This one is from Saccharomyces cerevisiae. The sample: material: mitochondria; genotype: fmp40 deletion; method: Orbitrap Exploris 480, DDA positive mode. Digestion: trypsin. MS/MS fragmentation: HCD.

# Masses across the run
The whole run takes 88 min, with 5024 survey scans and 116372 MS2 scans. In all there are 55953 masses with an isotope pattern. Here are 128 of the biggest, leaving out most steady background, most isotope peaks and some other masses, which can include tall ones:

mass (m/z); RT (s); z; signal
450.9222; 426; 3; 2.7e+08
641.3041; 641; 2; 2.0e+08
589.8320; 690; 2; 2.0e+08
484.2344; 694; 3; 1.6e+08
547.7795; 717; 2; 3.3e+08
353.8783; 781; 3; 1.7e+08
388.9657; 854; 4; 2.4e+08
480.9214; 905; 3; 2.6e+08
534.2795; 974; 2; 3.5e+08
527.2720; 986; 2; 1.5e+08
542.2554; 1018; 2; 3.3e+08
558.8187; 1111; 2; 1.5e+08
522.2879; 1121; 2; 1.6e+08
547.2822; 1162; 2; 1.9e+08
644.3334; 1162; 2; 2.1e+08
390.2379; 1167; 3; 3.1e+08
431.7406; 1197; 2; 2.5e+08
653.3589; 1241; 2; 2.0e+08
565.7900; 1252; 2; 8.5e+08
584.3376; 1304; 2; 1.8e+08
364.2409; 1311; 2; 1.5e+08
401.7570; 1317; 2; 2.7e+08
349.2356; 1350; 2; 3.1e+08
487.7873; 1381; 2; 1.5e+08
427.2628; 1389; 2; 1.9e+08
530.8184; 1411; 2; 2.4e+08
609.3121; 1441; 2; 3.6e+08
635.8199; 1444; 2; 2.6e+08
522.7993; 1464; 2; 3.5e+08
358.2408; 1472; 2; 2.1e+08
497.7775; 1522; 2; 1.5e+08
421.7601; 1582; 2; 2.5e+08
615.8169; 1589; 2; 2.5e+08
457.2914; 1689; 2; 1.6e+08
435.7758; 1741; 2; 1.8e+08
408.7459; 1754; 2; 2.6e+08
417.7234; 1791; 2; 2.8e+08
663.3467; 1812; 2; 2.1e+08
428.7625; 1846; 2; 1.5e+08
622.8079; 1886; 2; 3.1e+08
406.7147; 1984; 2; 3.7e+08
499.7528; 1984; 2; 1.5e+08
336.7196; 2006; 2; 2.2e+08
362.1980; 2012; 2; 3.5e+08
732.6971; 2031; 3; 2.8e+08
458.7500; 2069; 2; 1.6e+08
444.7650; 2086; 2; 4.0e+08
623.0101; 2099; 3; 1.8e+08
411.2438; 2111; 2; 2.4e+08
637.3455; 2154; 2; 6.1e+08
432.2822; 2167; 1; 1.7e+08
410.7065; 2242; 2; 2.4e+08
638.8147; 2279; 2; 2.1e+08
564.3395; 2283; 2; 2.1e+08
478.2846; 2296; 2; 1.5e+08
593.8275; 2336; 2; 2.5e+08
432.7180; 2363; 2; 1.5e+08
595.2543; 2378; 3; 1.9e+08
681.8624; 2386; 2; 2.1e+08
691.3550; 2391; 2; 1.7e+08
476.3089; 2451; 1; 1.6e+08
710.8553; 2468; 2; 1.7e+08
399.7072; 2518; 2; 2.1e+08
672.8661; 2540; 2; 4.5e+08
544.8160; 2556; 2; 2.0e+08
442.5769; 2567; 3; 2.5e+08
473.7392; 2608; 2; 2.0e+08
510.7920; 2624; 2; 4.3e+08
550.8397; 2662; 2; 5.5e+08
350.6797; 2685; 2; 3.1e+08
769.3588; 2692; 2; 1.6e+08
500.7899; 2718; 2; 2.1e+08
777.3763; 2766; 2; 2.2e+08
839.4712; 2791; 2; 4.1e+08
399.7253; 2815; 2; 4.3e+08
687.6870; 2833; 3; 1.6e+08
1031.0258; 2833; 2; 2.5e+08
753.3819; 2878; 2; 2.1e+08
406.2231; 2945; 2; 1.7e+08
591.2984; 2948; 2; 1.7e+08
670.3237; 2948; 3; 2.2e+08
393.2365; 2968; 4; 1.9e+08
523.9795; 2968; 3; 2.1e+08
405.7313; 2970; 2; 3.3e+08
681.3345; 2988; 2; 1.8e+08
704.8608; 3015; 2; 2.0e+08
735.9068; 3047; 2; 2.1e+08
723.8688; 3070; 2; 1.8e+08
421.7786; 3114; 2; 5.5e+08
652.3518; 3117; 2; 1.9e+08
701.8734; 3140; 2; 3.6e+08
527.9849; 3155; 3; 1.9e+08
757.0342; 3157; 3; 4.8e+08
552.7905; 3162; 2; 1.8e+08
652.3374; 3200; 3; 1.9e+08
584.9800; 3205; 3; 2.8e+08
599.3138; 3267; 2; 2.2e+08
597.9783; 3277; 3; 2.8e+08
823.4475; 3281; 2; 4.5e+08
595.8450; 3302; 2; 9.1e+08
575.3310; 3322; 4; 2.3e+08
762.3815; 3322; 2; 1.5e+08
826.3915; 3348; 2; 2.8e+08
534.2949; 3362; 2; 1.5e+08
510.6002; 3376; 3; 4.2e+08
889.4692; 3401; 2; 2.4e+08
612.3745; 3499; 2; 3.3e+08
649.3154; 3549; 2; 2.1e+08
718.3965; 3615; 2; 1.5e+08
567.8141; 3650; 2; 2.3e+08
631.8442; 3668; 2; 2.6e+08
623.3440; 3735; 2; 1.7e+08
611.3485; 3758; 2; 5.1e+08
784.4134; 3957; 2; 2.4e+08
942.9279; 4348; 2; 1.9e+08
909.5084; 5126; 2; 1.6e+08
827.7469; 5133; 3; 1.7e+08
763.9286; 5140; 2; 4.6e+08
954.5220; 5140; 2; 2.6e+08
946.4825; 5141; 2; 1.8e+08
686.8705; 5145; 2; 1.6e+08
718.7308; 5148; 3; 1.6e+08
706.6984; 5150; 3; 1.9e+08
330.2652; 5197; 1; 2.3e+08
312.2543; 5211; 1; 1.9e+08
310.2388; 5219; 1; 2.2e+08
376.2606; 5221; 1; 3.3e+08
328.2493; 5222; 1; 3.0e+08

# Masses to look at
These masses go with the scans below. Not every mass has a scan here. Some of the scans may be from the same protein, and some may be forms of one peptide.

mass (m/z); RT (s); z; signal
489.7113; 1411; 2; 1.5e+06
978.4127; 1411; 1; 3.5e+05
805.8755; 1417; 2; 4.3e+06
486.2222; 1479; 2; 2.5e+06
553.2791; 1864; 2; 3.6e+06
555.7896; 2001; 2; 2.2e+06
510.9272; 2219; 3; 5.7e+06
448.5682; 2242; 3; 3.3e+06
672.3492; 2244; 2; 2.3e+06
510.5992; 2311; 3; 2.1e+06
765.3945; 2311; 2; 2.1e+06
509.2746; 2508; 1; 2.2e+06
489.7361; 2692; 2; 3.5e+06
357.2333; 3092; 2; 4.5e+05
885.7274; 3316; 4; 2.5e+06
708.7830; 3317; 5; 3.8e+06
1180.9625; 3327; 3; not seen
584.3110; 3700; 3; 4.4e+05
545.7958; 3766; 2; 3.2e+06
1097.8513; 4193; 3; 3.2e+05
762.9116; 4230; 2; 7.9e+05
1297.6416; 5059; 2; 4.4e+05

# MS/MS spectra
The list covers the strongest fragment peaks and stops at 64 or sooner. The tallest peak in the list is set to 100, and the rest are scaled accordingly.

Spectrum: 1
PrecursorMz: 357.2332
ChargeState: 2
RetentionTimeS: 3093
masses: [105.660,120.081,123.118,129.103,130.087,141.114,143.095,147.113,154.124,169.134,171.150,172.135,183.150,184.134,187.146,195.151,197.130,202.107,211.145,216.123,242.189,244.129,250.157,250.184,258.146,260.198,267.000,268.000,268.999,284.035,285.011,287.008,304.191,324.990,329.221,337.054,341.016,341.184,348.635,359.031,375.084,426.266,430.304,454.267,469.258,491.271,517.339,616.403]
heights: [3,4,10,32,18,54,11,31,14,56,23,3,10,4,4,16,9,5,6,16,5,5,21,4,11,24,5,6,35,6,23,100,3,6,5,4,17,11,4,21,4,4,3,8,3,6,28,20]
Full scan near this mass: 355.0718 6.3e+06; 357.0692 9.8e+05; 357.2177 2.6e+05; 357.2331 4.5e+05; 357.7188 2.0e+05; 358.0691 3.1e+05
Assignments: 147.11 y1 +K; 260.20 y2 +L; 430.30 y4 +GI; 517.34 y5 +S; 616.40 y6 +V; 197.13 b2 +PV; 341.18 b4 +SG; 454.27 b5 +I; 129.10 y1-18; 130.09 y1-17; 242.19 y2-18; 169.13 a2; 244.13 int. VSG; 258.15 int. SGI
Candidate peptides:
* PVSGILK, 0.99

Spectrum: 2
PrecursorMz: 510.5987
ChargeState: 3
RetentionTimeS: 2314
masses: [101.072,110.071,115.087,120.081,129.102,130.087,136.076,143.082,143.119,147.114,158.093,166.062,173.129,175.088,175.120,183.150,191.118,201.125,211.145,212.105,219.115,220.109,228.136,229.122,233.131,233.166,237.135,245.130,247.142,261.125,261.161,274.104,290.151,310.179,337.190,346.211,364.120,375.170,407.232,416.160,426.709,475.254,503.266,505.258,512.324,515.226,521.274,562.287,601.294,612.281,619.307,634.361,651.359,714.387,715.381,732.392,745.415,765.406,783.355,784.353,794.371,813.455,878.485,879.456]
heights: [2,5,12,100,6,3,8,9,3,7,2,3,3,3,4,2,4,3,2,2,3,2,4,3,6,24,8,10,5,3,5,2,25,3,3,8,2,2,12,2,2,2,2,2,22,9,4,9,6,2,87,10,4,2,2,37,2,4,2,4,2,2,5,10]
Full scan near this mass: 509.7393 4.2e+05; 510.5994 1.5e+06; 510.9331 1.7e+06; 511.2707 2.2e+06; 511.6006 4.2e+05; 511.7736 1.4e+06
Assignments: 147.11 y1 +K; 310.18 y2 +Y; 407.23 y3 +P; 521.27 y4 +N; 634.36 y5 +L; 237.14 b2 +VH; 515.23 b4 +YD; 612.28 b5 +P; 783.36 b7 +NG; 505.26 b9^2 +IL; 562.29 b10^2 +N; 129.10 y1-18; 130.09 y1-17; 503.27 y4-18; 110.07 immonium H; 136.08 immonium Y
Candidate peptides:
* VHYDPNGILNPYK, 0.99

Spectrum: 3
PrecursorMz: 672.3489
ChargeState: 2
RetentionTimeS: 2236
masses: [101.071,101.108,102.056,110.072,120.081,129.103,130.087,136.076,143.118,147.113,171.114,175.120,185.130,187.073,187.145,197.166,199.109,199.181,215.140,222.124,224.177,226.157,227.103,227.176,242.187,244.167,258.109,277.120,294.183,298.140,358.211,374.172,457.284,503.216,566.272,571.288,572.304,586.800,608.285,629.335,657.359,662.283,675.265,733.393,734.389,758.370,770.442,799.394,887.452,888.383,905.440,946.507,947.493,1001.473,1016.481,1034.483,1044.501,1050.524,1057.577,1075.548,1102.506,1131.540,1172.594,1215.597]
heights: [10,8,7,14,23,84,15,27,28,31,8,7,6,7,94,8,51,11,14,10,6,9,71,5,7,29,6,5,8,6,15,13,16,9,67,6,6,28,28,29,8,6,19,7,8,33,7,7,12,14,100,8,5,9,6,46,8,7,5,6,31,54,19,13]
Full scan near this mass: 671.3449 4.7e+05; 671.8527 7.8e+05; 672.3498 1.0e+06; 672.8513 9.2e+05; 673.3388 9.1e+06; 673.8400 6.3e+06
Assignments: 147.11 y1 +K; 294.18 y2 +F; 571.29 y4 +NY; 799.39 y6 +DL; 1001.47 y8 +SD; 1102.51 y9 +T; 1215.60 y10 +L; 242.19 b2 +KL; 887.45 b8; 1050.52 b9 +Y; 129.10 y1-18; 130.09 y1-17; 224.18 b2-18; 101.11 a1; 120.08 immonium F; 136.08 immonium Y
Candidate peptides:
* KLTSDDLNYFK, 0.99

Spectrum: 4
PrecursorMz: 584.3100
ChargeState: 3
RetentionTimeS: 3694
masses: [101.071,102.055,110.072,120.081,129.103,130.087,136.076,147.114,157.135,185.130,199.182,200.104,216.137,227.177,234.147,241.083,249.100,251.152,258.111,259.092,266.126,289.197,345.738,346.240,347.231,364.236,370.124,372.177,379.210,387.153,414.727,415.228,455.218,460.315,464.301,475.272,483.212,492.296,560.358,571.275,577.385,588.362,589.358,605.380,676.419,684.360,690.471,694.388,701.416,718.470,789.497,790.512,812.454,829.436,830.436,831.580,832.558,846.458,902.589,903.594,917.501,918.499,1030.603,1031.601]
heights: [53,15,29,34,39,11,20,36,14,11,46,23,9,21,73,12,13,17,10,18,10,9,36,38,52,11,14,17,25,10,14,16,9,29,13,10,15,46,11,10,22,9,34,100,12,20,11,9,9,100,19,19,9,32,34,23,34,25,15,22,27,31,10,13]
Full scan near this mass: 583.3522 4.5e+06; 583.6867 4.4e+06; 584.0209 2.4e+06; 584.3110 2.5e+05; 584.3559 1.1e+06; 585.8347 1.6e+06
Assignments: 684.36 y5; 812.45 y6 +K; 694.39 y11^2; 102.06 immonium E; 110.07 immonium H; 120.08 immonium F
Candidate peptides:
* NFTFLESVKHVWSR via the M+1 peak, 0.40
* TMLDASMGEILVTLEK, 0.10
The fragments do not clearly separate these candidates.

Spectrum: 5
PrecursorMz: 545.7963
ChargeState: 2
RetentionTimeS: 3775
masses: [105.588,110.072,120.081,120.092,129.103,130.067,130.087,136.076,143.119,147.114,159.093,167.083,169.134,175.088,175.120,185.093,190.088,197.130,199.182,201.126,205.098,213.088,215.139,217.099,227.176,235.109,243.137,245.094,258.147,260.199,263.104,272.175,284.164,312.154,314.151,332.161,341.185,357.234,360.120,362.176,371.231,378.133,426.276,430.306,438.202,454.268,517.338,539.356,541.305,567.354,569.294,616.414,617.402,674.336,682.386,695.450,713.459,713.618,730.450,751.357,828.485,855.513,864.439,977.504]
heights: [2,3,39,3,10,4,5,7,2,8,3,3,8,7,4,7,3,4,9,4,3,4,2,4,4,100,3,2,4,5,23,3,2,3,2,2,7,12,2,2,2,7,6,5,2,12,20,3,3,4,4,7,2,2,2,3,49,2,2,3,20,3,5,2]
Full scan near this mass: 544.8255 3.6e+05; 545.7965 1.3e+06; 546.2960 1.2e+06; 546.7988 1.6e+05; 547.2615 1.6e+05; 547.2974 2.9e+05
Compared with scan 1, this peptide measures about 377.13 Da heavier. The peaks in common include scan 1's y1, y2, y4, y5 and y6.
Assignments: 147.11 y1 +K; 260.20 y2 +L; 430.31 y4 +GI; 517.34 y5 +S; 616.41 y6 +V; 713.46 y7 +P; 357.23 y7^2; 828.49 y8 +D; 263.10 b2 +DF; 378.13 b3 +D; 129.10 y1-18; 130.09 y1-17; 695.45 y7-18; 245.09 b2-18; 360.12 b3-18; 235.11 a2; 169.13 int. PV-28; 185.09 int. DP-28; 197.13 int. PV; 199.18 int. IL-28; 213.09 int. DP; 227.18 int. IL; 258.15 int. SGI; 284.16 int. PVS; 341.19 int. PVSG; 371.23 int. SGIL; 454.27 int. PVSGI; 567.35 int. PVSGIL; 120.08 immonium F
Candidate peptides:
* DFDPVSGILK, 0.99

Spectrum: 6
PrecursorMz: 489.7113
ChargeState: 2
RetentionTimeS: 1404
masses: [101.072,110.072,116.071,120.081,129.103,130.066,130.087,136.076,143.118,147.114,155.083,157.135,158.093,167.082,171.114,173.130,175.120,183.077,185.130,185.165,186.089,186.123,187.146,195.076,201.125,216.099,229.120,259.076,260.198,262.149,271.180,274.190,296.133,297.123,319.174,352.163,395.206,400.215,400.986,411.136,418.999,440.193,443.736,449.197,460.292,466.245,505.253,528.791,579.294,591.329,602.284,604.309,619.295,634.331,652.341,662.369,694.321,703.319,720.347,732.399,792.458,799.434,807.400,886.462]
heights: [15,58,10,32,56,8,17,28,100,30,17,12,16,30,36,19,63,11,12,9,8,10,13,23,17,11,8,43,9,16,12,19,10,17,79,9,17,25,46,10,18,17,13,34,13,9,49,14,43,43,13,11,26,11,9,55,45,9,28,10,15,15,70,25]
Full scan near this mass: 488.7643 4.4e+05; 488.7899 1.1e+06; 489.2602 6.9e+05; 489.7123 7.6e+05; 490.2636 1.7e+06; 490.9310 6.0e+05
Assignments: 175.12 y1 +R; 262.15 y2 +S; 319.17 y3 +G; 505.25 y4 +W; 619.30 y5 +N; 720.35 y6 +T; 259.08 b2 +[Gln->pyro-Glu]-QM[Oxidation]; 158.09 y1-17; 703.32 y6-17; 352.16 y6-17^2; 195.08 b2-64; 101.07 immonium Q
Candidate peptides:
* [Gln->pyro-Glu]-QM[Oxidation]TNWGSR, 0.99
Looks chimeric with: QANVAVSHAMLATR, 3+, precursor 490.26. Ions: 460.29 y4; 591.33 y5; 662.37 y6; 886.46 y8

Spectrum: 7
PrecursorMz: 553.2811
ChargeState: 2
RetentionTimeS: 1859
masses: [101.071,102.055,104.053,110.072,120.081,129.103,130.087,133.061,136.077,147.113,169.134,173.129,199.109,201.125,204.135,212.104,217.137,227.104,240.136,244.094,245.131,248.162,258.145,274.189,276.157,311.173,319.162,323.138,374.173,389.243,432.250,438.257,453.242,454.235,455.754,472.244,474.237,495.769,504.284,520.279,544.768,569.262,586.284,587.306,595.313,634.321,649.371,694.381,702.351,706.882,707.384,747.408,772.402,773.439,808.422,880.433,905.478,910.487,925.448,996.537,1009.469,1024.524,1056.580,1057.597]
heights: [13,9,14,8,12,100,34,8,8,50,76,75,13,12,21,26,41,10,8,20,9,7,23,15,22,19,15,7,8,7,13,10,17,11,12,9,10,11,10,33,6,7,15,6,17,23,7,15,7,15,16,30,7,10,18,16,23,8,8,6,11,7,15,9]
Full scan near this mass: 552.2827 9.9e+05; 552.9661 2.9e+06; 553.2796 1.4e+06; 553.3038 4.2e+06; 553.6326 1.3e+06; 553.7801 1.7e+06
Assignments: 147.11 y1 +K; 276.16 y2 +E; 520.28 y4 +PF; 634.32 y5 +N; 747.41 y6 +L; 438.26 y7^2 +K; 495.77 y8^2 +D; 472.24 b4; 586.28 b5 +N; 129.10 y1-18; 130.09 y1-17; 258.15 y2-18; 454.24 b4-18; 569.26 b5-17; 544.77 parent-17^2; 374.17 int. PFE; 102.06 immonium E; 120.08 immonium F
Candidate peptides:
* DDKLNPFEK, 0.99

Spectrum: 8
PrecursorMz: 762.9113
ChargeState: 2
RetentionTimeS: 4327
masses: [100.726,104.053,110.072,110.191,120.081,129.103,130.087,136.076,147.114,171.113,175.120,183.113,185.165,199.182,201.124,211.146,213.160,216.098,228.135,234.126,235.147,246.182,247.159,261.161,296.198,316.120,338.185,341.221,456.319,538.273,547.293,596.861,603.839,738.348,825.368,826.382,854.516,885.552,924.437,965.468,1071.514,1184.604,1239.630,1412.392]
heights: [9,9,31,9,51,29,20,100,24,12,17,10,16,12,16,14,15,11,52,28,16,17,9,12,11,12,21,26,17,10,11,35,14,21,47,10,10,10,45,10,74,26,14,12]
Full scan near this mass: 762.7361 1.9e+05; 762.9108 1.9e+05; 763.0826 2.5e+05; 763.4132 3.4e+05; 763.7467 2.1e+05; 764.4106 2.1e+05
Assignments: 175.12 y1 +R; 338.19 y2 +Y; 538.27 y4 +AE; 738.35 y6 +AE; 825.37 y7 +S; 924.44 y8 +V; 1071.51 y9 +F; 1184.60 y10 +L; 228.14 b3 +GAV; 341.22 b4 +L; 171.11 int. AV; 185.17 int. VL-28; 213.16 int. VL; 261.16 int. LF; 120.08 immonium F; 136.08 immonium Y
Candidate peptides:
* GAVLLFVSAEAEYR, 0.99

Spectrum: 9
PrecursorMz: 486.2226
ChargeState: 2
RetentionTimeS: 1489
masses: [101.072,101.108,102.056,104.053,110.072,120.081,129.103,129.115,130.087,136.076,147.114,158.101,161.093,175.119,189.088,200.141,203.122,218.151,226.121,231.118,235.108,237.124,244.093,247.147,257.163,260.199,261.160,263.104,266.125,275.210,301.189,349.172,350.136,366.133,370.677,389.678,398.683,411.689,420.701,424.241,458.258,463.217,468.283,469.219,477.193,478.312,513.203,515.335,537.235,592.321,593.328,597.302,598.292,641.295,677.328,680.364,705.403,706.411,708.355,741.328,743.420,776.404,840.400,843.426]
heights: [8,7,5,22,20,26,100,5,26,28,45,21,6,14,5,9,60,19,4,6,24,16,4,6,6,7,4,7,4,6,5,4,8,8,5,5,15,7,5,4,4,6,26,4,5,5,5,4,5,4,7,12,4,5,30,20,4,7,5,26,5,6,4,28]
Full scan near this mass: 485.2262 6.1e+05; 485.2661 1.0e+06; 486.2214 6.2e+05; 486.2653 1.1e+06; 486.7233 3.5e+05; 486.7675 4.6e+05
Assignments: 147.11 y1 +K; 218.15 y2 +A; 537.24 y5 +GDM[Oxidation]; 741.33 y7 +GF; 840.40 y8 +V; 420.70 y8^2; 231.12 b2 +MV; 129.10 y1-18; 130.09 y1-17; 200.14 y2-18; 301.19 y3-64; 677.33 y7-64; 203.12 a2; 101.11 immonium K; 104.05 immonium M; 120.08 immonium F
Candidate peptides:
* MVGFGDM[Oxidation]AK, 0.99

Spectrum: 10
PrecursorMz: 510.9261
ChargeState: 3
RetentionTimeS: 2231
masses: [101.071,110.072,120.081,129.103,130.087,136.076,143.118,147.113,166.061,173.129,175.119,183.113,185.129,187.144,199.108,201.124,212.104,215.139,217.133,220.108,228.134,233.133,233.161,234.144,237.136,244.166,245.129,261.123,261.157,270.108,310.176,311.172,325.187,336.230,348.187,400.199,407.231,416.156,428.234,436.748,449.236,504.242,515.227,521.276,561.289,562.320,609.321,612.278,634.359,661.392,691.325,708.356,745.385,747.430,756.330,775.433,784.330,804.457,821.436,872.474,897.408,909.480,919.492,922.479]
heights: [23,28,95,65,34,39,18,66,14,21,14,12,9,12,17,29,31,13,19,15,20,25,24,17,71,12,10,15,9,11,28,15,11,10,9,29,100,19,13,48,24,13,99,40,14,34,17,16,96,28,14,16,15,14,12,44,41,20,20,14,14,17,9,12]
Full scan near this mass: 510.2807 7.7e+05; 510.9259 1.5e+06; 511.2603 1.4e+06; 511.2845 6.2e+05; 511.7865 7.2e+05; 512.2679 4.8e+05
Against scan 2, this peptide measures about 0.98 Da heavier. The peaks in common include scan 2's b2, b4, b5, y1, y2, y3, y4 and y5. Shifted by that mass: that scan's b7 to 784.33.
Assignments: 147.11 y1 +K; 310.18 y2 +Y; 407.23 y3 +P; 521.28 y4 +N; 634.36 y5 +L; 804.46 y7 +GI; 919.49 y8 +N[Deamidated]; 237.14 b2 +VH; 400.20 b3 +Y; 515.23 b4 +D; 612.28 b5 +P; 784.33 b7 +N[Deamidated]G; 897.41 b8 +I; 129.10 y1-18; 130.09 y1-17; 504.24 y4-17; 756.33 a7; 212.10 int. NP; 228.13 int. LN; 261.12 int. PY; 270.11 int. PN[Deamidated]G; 325.19 int. LNP; 416.16 int. HYD; 110.07 immonium H; 136.08 immonium Y
Candidate peptides:
* VHYDPN[Deamidated]GILNPYK, 0.98

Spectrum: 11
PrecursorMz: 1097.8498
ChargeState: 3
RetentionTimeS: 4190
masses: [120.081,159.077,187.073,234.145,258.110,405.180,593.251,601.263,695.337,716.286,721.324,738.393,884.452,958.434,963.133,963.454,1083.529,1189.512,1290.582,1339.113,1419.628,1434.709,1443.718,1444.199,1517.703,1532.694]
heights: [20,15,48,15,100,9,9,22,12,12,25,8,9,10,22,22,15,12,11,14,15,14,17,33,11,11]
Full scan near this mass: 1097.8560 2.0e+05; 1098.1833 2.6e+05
Assignments: 234.15 y2 +SK; 601.26 y5 +HDD; 716.29 y6 +D; 958.43 y8 +NK; 1189.51 y11 +SGS; 1290.58 y12 +T; 1419.63 y13 +E; 1083.53 y19^2; 187.07 b2 +DA; 258.11 b3 +A; 405.18 b4 +F; 1532.69 b13; 1434.71 y25-18^2; 159.08 a2; 721.32 int. PLEDEH; 120.08 immonium F
Candidate peptides:
* DAAFPLEDEHPFYILIETSGSNKDHDDSK via the M+1 peak, 0.90

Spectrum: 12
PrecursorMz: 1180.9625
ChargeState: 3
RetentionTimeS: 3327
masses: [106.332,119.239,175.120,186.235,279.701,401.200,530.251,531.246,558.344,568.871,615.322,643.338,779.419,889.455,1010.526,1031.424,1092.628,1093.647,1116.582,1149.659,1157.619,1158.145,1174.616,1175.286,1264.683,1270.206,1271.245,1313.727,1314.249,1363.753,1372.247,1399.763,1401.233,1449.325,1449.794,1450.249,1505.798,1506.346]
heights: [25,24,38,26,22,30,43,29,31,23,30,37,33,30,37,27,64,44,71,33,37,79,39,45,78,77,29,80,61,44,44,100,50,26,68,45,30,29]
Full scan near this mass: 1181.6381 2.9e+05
Assignments: 175.12 y1 +R; 558.34 y5; 1092.63 y10; 1264.68 y12 +GD; 1363.75 y13 +V; 779.42 y15^2 +GH; 889.46 y17^2 +GY; 1157.62 y23^2; 1270.21 y25^2 +PK; 1313.73 y26^2 +S; 1399.76 y28^2 +GD; 1505.80 y30^2 +LV; 401.20 b4; 530.25 b5 +E; 643.34 b6 +L; 1174.62 parent-18^3
Candidate peptides:
* LSEAELVGDSPKPVVGAIGYGHVGDGNLHLNVAVR via the M+1 peak, 0.90

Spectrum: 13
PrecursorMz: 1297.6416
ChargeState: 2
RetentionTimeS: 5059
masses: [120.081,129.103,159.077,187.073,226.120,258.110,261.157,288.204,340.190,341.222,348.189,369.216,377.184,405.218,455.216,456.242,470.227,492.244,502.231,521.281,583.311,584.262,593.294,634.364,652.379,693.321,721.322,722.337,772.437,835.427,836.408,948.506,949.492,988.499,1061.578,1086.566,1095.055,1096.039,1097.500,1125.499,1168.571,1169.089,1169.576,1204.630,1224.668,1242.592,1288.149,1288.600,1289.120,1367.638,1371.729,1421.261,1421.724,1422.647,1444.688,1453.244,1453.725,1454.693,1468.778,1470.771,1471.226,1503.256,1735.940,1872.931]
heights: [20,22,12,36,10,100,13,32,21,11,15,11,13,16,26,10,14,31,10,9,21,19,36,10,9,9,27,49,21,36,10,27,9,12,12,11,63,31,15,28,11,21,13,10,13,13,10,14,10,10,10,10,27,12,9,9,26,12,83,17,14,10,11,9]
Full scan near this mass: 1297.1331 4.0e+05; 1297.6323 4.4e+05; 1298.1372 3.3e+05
Assignments: 261.16 y2 +NK; 348.19 y3 +S; 405.22 y4 +G; 492.24 y5 +S; 593.29 y6 +T; 722.34 y7 +E; 835.43 y8 +I; 948.51 y9 +L; 1061.58 y10 +I; 1224.67 y11 +Y; 1371.73 y12 +F; 1468.78 y13 +P; 1095.06 y19^2; 1168.57 y20^2 +F; 187.07 b2 +DA; 258.11 b3 +A; 502.23 b5 +FP; 1125.50 b10; 129.10 y1-18; 159.08 a2; 1097.50 a10; 1288.15 parent-18^2; 1288.60 parent-17^2; 340.19 int. PLE; 455.22 int. PLED; 521.28 int. PFYI; 584.26 int. PLEDE; 634.36 int. PFYIL; 721.32 int. PLEDEH; 120.08 immonium F
Candidate peptides:
* DAAFPLEDEHPFYILIETSGSNK via the M+1 peak, 0.99

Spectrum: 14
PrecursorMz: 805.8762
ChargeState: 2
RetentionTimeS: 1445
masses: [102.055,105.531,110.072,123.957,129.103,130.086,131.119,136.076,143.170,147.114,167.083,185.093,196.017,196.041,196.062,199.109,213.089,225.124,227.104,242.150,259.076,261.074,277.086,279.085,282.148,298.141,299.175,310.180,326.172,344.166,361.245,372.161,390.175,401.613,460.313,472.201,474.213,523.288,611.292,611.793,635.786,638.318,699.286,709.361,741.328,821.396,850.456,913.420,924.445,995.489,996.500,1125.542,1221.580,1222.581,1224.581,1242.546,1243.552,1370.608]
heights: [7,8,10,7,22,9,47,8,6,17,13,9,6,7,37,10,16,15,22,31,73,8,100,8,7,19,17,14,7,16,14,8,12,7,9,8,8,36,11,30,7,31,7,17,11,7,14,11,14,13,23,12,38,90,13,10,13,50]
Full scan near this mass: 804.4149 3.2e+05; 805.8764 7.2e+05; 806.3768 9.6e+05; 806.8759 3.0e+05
Assignments: 147.11 y1 +K; 310.18 y2 +Y; 523.29 y5 +GGV; 638.32 y6 +N[Deamidated]; 709.36 y7 +A; 924.45 y9 +SQ; 995.49 y10 +A; 1221.58 y12 +PE; 611.29 y12^2; 277.09 b2 +EM[Oxidation]; 390.18 b3 +I; 129.10 y1-18; 130.09 y1-17; 213.09 b2-64; 259.08 b2-18; 326.17 b3-64; 372.16 b3-18; 102.06 a1; 298.14 int. PEA; 136.08 immonium Y
Candidate peptides:
* EM[Oxidation]IPEASQAN[Deamidated]GGVYK, 0.99

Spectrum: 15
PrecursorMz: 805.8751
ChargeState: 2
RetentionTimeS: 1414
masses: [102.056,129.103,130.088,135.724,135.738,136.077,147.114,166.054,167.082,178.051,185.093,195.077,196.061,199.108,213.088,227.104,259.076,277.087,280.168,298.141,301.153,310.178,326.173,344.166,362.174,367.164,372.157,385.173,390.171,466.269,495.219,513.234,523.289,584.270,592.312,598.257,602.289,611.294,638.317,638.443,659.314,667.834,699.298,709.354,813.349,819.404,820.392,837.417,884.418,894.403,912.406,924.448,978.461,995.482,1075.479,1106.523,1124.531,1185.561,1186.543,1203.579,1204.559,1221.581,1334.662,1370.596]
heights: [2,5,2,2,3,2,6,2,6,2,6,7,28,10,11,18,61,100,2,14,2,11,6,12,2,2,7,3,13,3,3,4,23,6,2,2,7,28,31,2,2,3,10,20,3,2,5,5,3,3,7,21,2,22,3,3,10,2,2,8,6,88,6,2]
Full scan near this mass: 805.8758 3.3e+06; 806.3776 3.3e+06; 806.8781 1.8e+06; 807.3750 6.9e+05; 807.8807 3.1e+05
The same precursor as scan 14. The peaks in common include that scan's y2, y5, y6, y7, y9, y10, y12 and y12^2.
Assignments: 147.11 y1 +K; 310.18 y2 +Y; 466.27 y4 +GV; 523.29 y5 +G; 638.32 y6 +N[Deamidated]; 709.35 y7 +A; 837.42 y8 +Q; 924.45 y9 +S; 995.48 y10 +A; 1124.53 y11 +E; 1221.58 y12 +P; 611.29 y12^2; 1334.66 y13 +I; 667.83 y13^2; 277.09 b2 +EM[Oxidation]; 390.17 b3 +I; 129.10 y1-18; 130.09 y1-17; 820.39 y8-17; 978.46 y10-17; 1106.52 y11-18; 1203.58 y12-18; 1204.56 y12-17; 602.29 y12-18^2; 213.09 b2-64; 259.08 b2-18; 326.17 b3-64; 372.16 b3-18; 598.26 b5-18; 102.06 a1; 362.17 a3; 199.11 int. PE-28; 227.10 int. PE; 298.14 int. PEA; 385.17 int. PEAS; 513.23 int. PEASQ; 584.27 int. PEASQA; 136.08 immonium Y
Candidate peptides:
* EM[Oxidation]IPEASQAN[Deamidated]GGVYK, 0.99

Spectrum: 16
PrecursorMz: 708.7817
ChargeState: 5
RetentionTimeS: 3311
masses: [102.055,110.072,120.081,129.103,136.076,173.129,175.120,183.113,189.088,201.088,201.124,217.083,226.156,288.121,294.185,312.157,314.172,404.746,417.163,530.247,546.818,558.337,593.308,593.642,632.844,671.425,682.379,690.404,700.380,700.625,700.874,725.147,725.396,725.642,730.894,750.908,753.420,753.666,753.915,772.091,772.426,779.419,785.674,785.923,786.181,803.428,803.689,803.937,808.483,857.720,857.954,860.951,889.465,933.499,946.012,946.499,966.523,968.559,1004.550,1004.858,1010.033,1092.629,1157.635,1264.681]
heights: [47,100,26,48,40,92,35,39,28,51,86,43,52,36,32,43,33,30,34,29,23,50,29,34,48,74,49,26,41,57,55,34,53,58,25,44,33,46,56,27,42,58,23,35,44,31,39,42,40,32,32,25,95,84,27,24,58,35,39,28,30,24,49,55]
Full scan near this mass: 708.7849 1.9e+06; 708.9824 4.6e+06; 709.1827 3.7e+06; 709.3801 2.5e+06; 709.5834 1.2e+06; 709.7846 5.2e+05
Assignments: 175.12 y1 +R; 558.34 y5; 671.43 y6 +L; 808.48 y7 +H; 404.75 y7^2; 1092.63 y10 +GNL; 546.82 y10^2; 1264.68 y12 +GD; 632.84 y12^2; 682.38 y13^2 +V; 750.91 y14^2 +H; 779.42 y15^2 +G; 860.95 y16^2 +Y; 889.47 y17^2 +G; 593.31 y17^3; 946.01 y18^2 +I; 1010.03 y20^2 +GA; 1157.64 y23^2 +PVV; 772.09 y23^3; 933.50 y28^3; 966.52 y29^3 +V; 201.12 b2 +LS; 530.25 b5 +EAE; 183.11 b2-18; 312.16 b3-18; 173.13 a2; 189.09 int. SE-28; 201.09 int. EA; 217.08 int. SE; 226.16 int. PK; 288.12 int. SEA; 314.17 int. AEL; 417.16 int. SEAE; 102.06 immonium E; 110.07 immonium H; 136.08 immonium Y; 593.64 y17^3 iso1; 772.43 y23^3 iso1
Candidate peptides:
* LSEAELVGDSPKPVVGAIGYGHVGDGNLHLNVAVR, 0.99

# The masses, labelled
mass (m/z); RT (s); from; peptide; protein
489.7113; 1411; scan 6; [Gln->pyro-Glu]-QM[Oxidation]TNWGSR; YHM2
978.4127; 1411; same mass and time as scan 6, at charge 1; [Gln->pyro-Glu]-QM[Oxidation]TNWGSR; YHM2
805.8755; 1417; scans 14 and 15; EM[Oxidation]IPEASQAN[Deamidated]GGVYK; DLD2
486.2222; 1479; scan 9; MVGFGDM[Oxidation]AK; YHM2
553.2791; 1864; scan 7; DDKLNPFEK; YHM2
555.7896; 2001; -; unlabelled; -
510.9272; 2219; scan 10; VHYDPN[Deamidated]GILNPYK; DLD2
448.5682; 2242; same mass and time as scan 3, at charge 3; KLTSDDLNYFK; DLD2
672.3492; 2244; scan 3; KLTSDDLNYFK; DLD2
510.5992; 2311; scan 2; VHYDPNGILNPYK; DLD2
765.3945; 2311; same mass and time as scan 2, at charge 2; VHYDPNGILNPYK; DLD2
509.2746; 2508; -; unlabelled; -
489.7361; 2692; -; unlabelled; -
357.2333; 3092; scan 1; PVSGILK; DLD2
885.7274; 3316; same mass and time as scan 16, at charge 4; LSEAELVGDSPKPVVGAIGYGHVGDGNLHLNVAVR; DLD2
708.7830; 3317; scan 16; LSEAELVGDSPKPVVGAIGYGHVGDGNLHLNVAVR; DLD2
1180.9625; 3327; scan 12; LSEAELVGDSPKPVVGAIGYGHVGDGNLHLNVAVR via the M+1 peak; DLD2
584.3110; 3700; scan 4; NFTFLESVKHVWSR via the M+1 peak (only a guess); YHM2, if the peptide is right
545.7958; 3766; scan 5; DFDPVSGILK; DLD2
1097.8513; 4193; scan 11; DAAFPLEDEHPFYILIETSGSNKDHDDSK via the M+1 peak; DLD2
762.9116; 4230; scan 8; GAVLLFVSAEAEYR; YHM2
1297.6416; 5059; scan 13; DAAFPLEDEHPFYILIETSGSNK via the M+1 peak; DLD2

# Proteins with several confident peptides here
- Scans 1, 2, 3, 5, 10, 11, 12, 13, 14, 15 and 16: 8 peptides of D-2-hydroxyglutarate--pyruvate transhydrogenase DLD2 (DLD2, P46681). These scans cover residues 60-70, 160-169, 329-357, 391-405, 426-460 and 516-528 of its 530 residues.
- Scans 6, 7, 8 and 9: 4 peptides of Citrate/oxoglutarate carrier protein (YHM2, Q04013). These scans cover residues 88-101, 182-189, 210-218 and 291-299 of its 314 residues. Scan 4 may belong here too.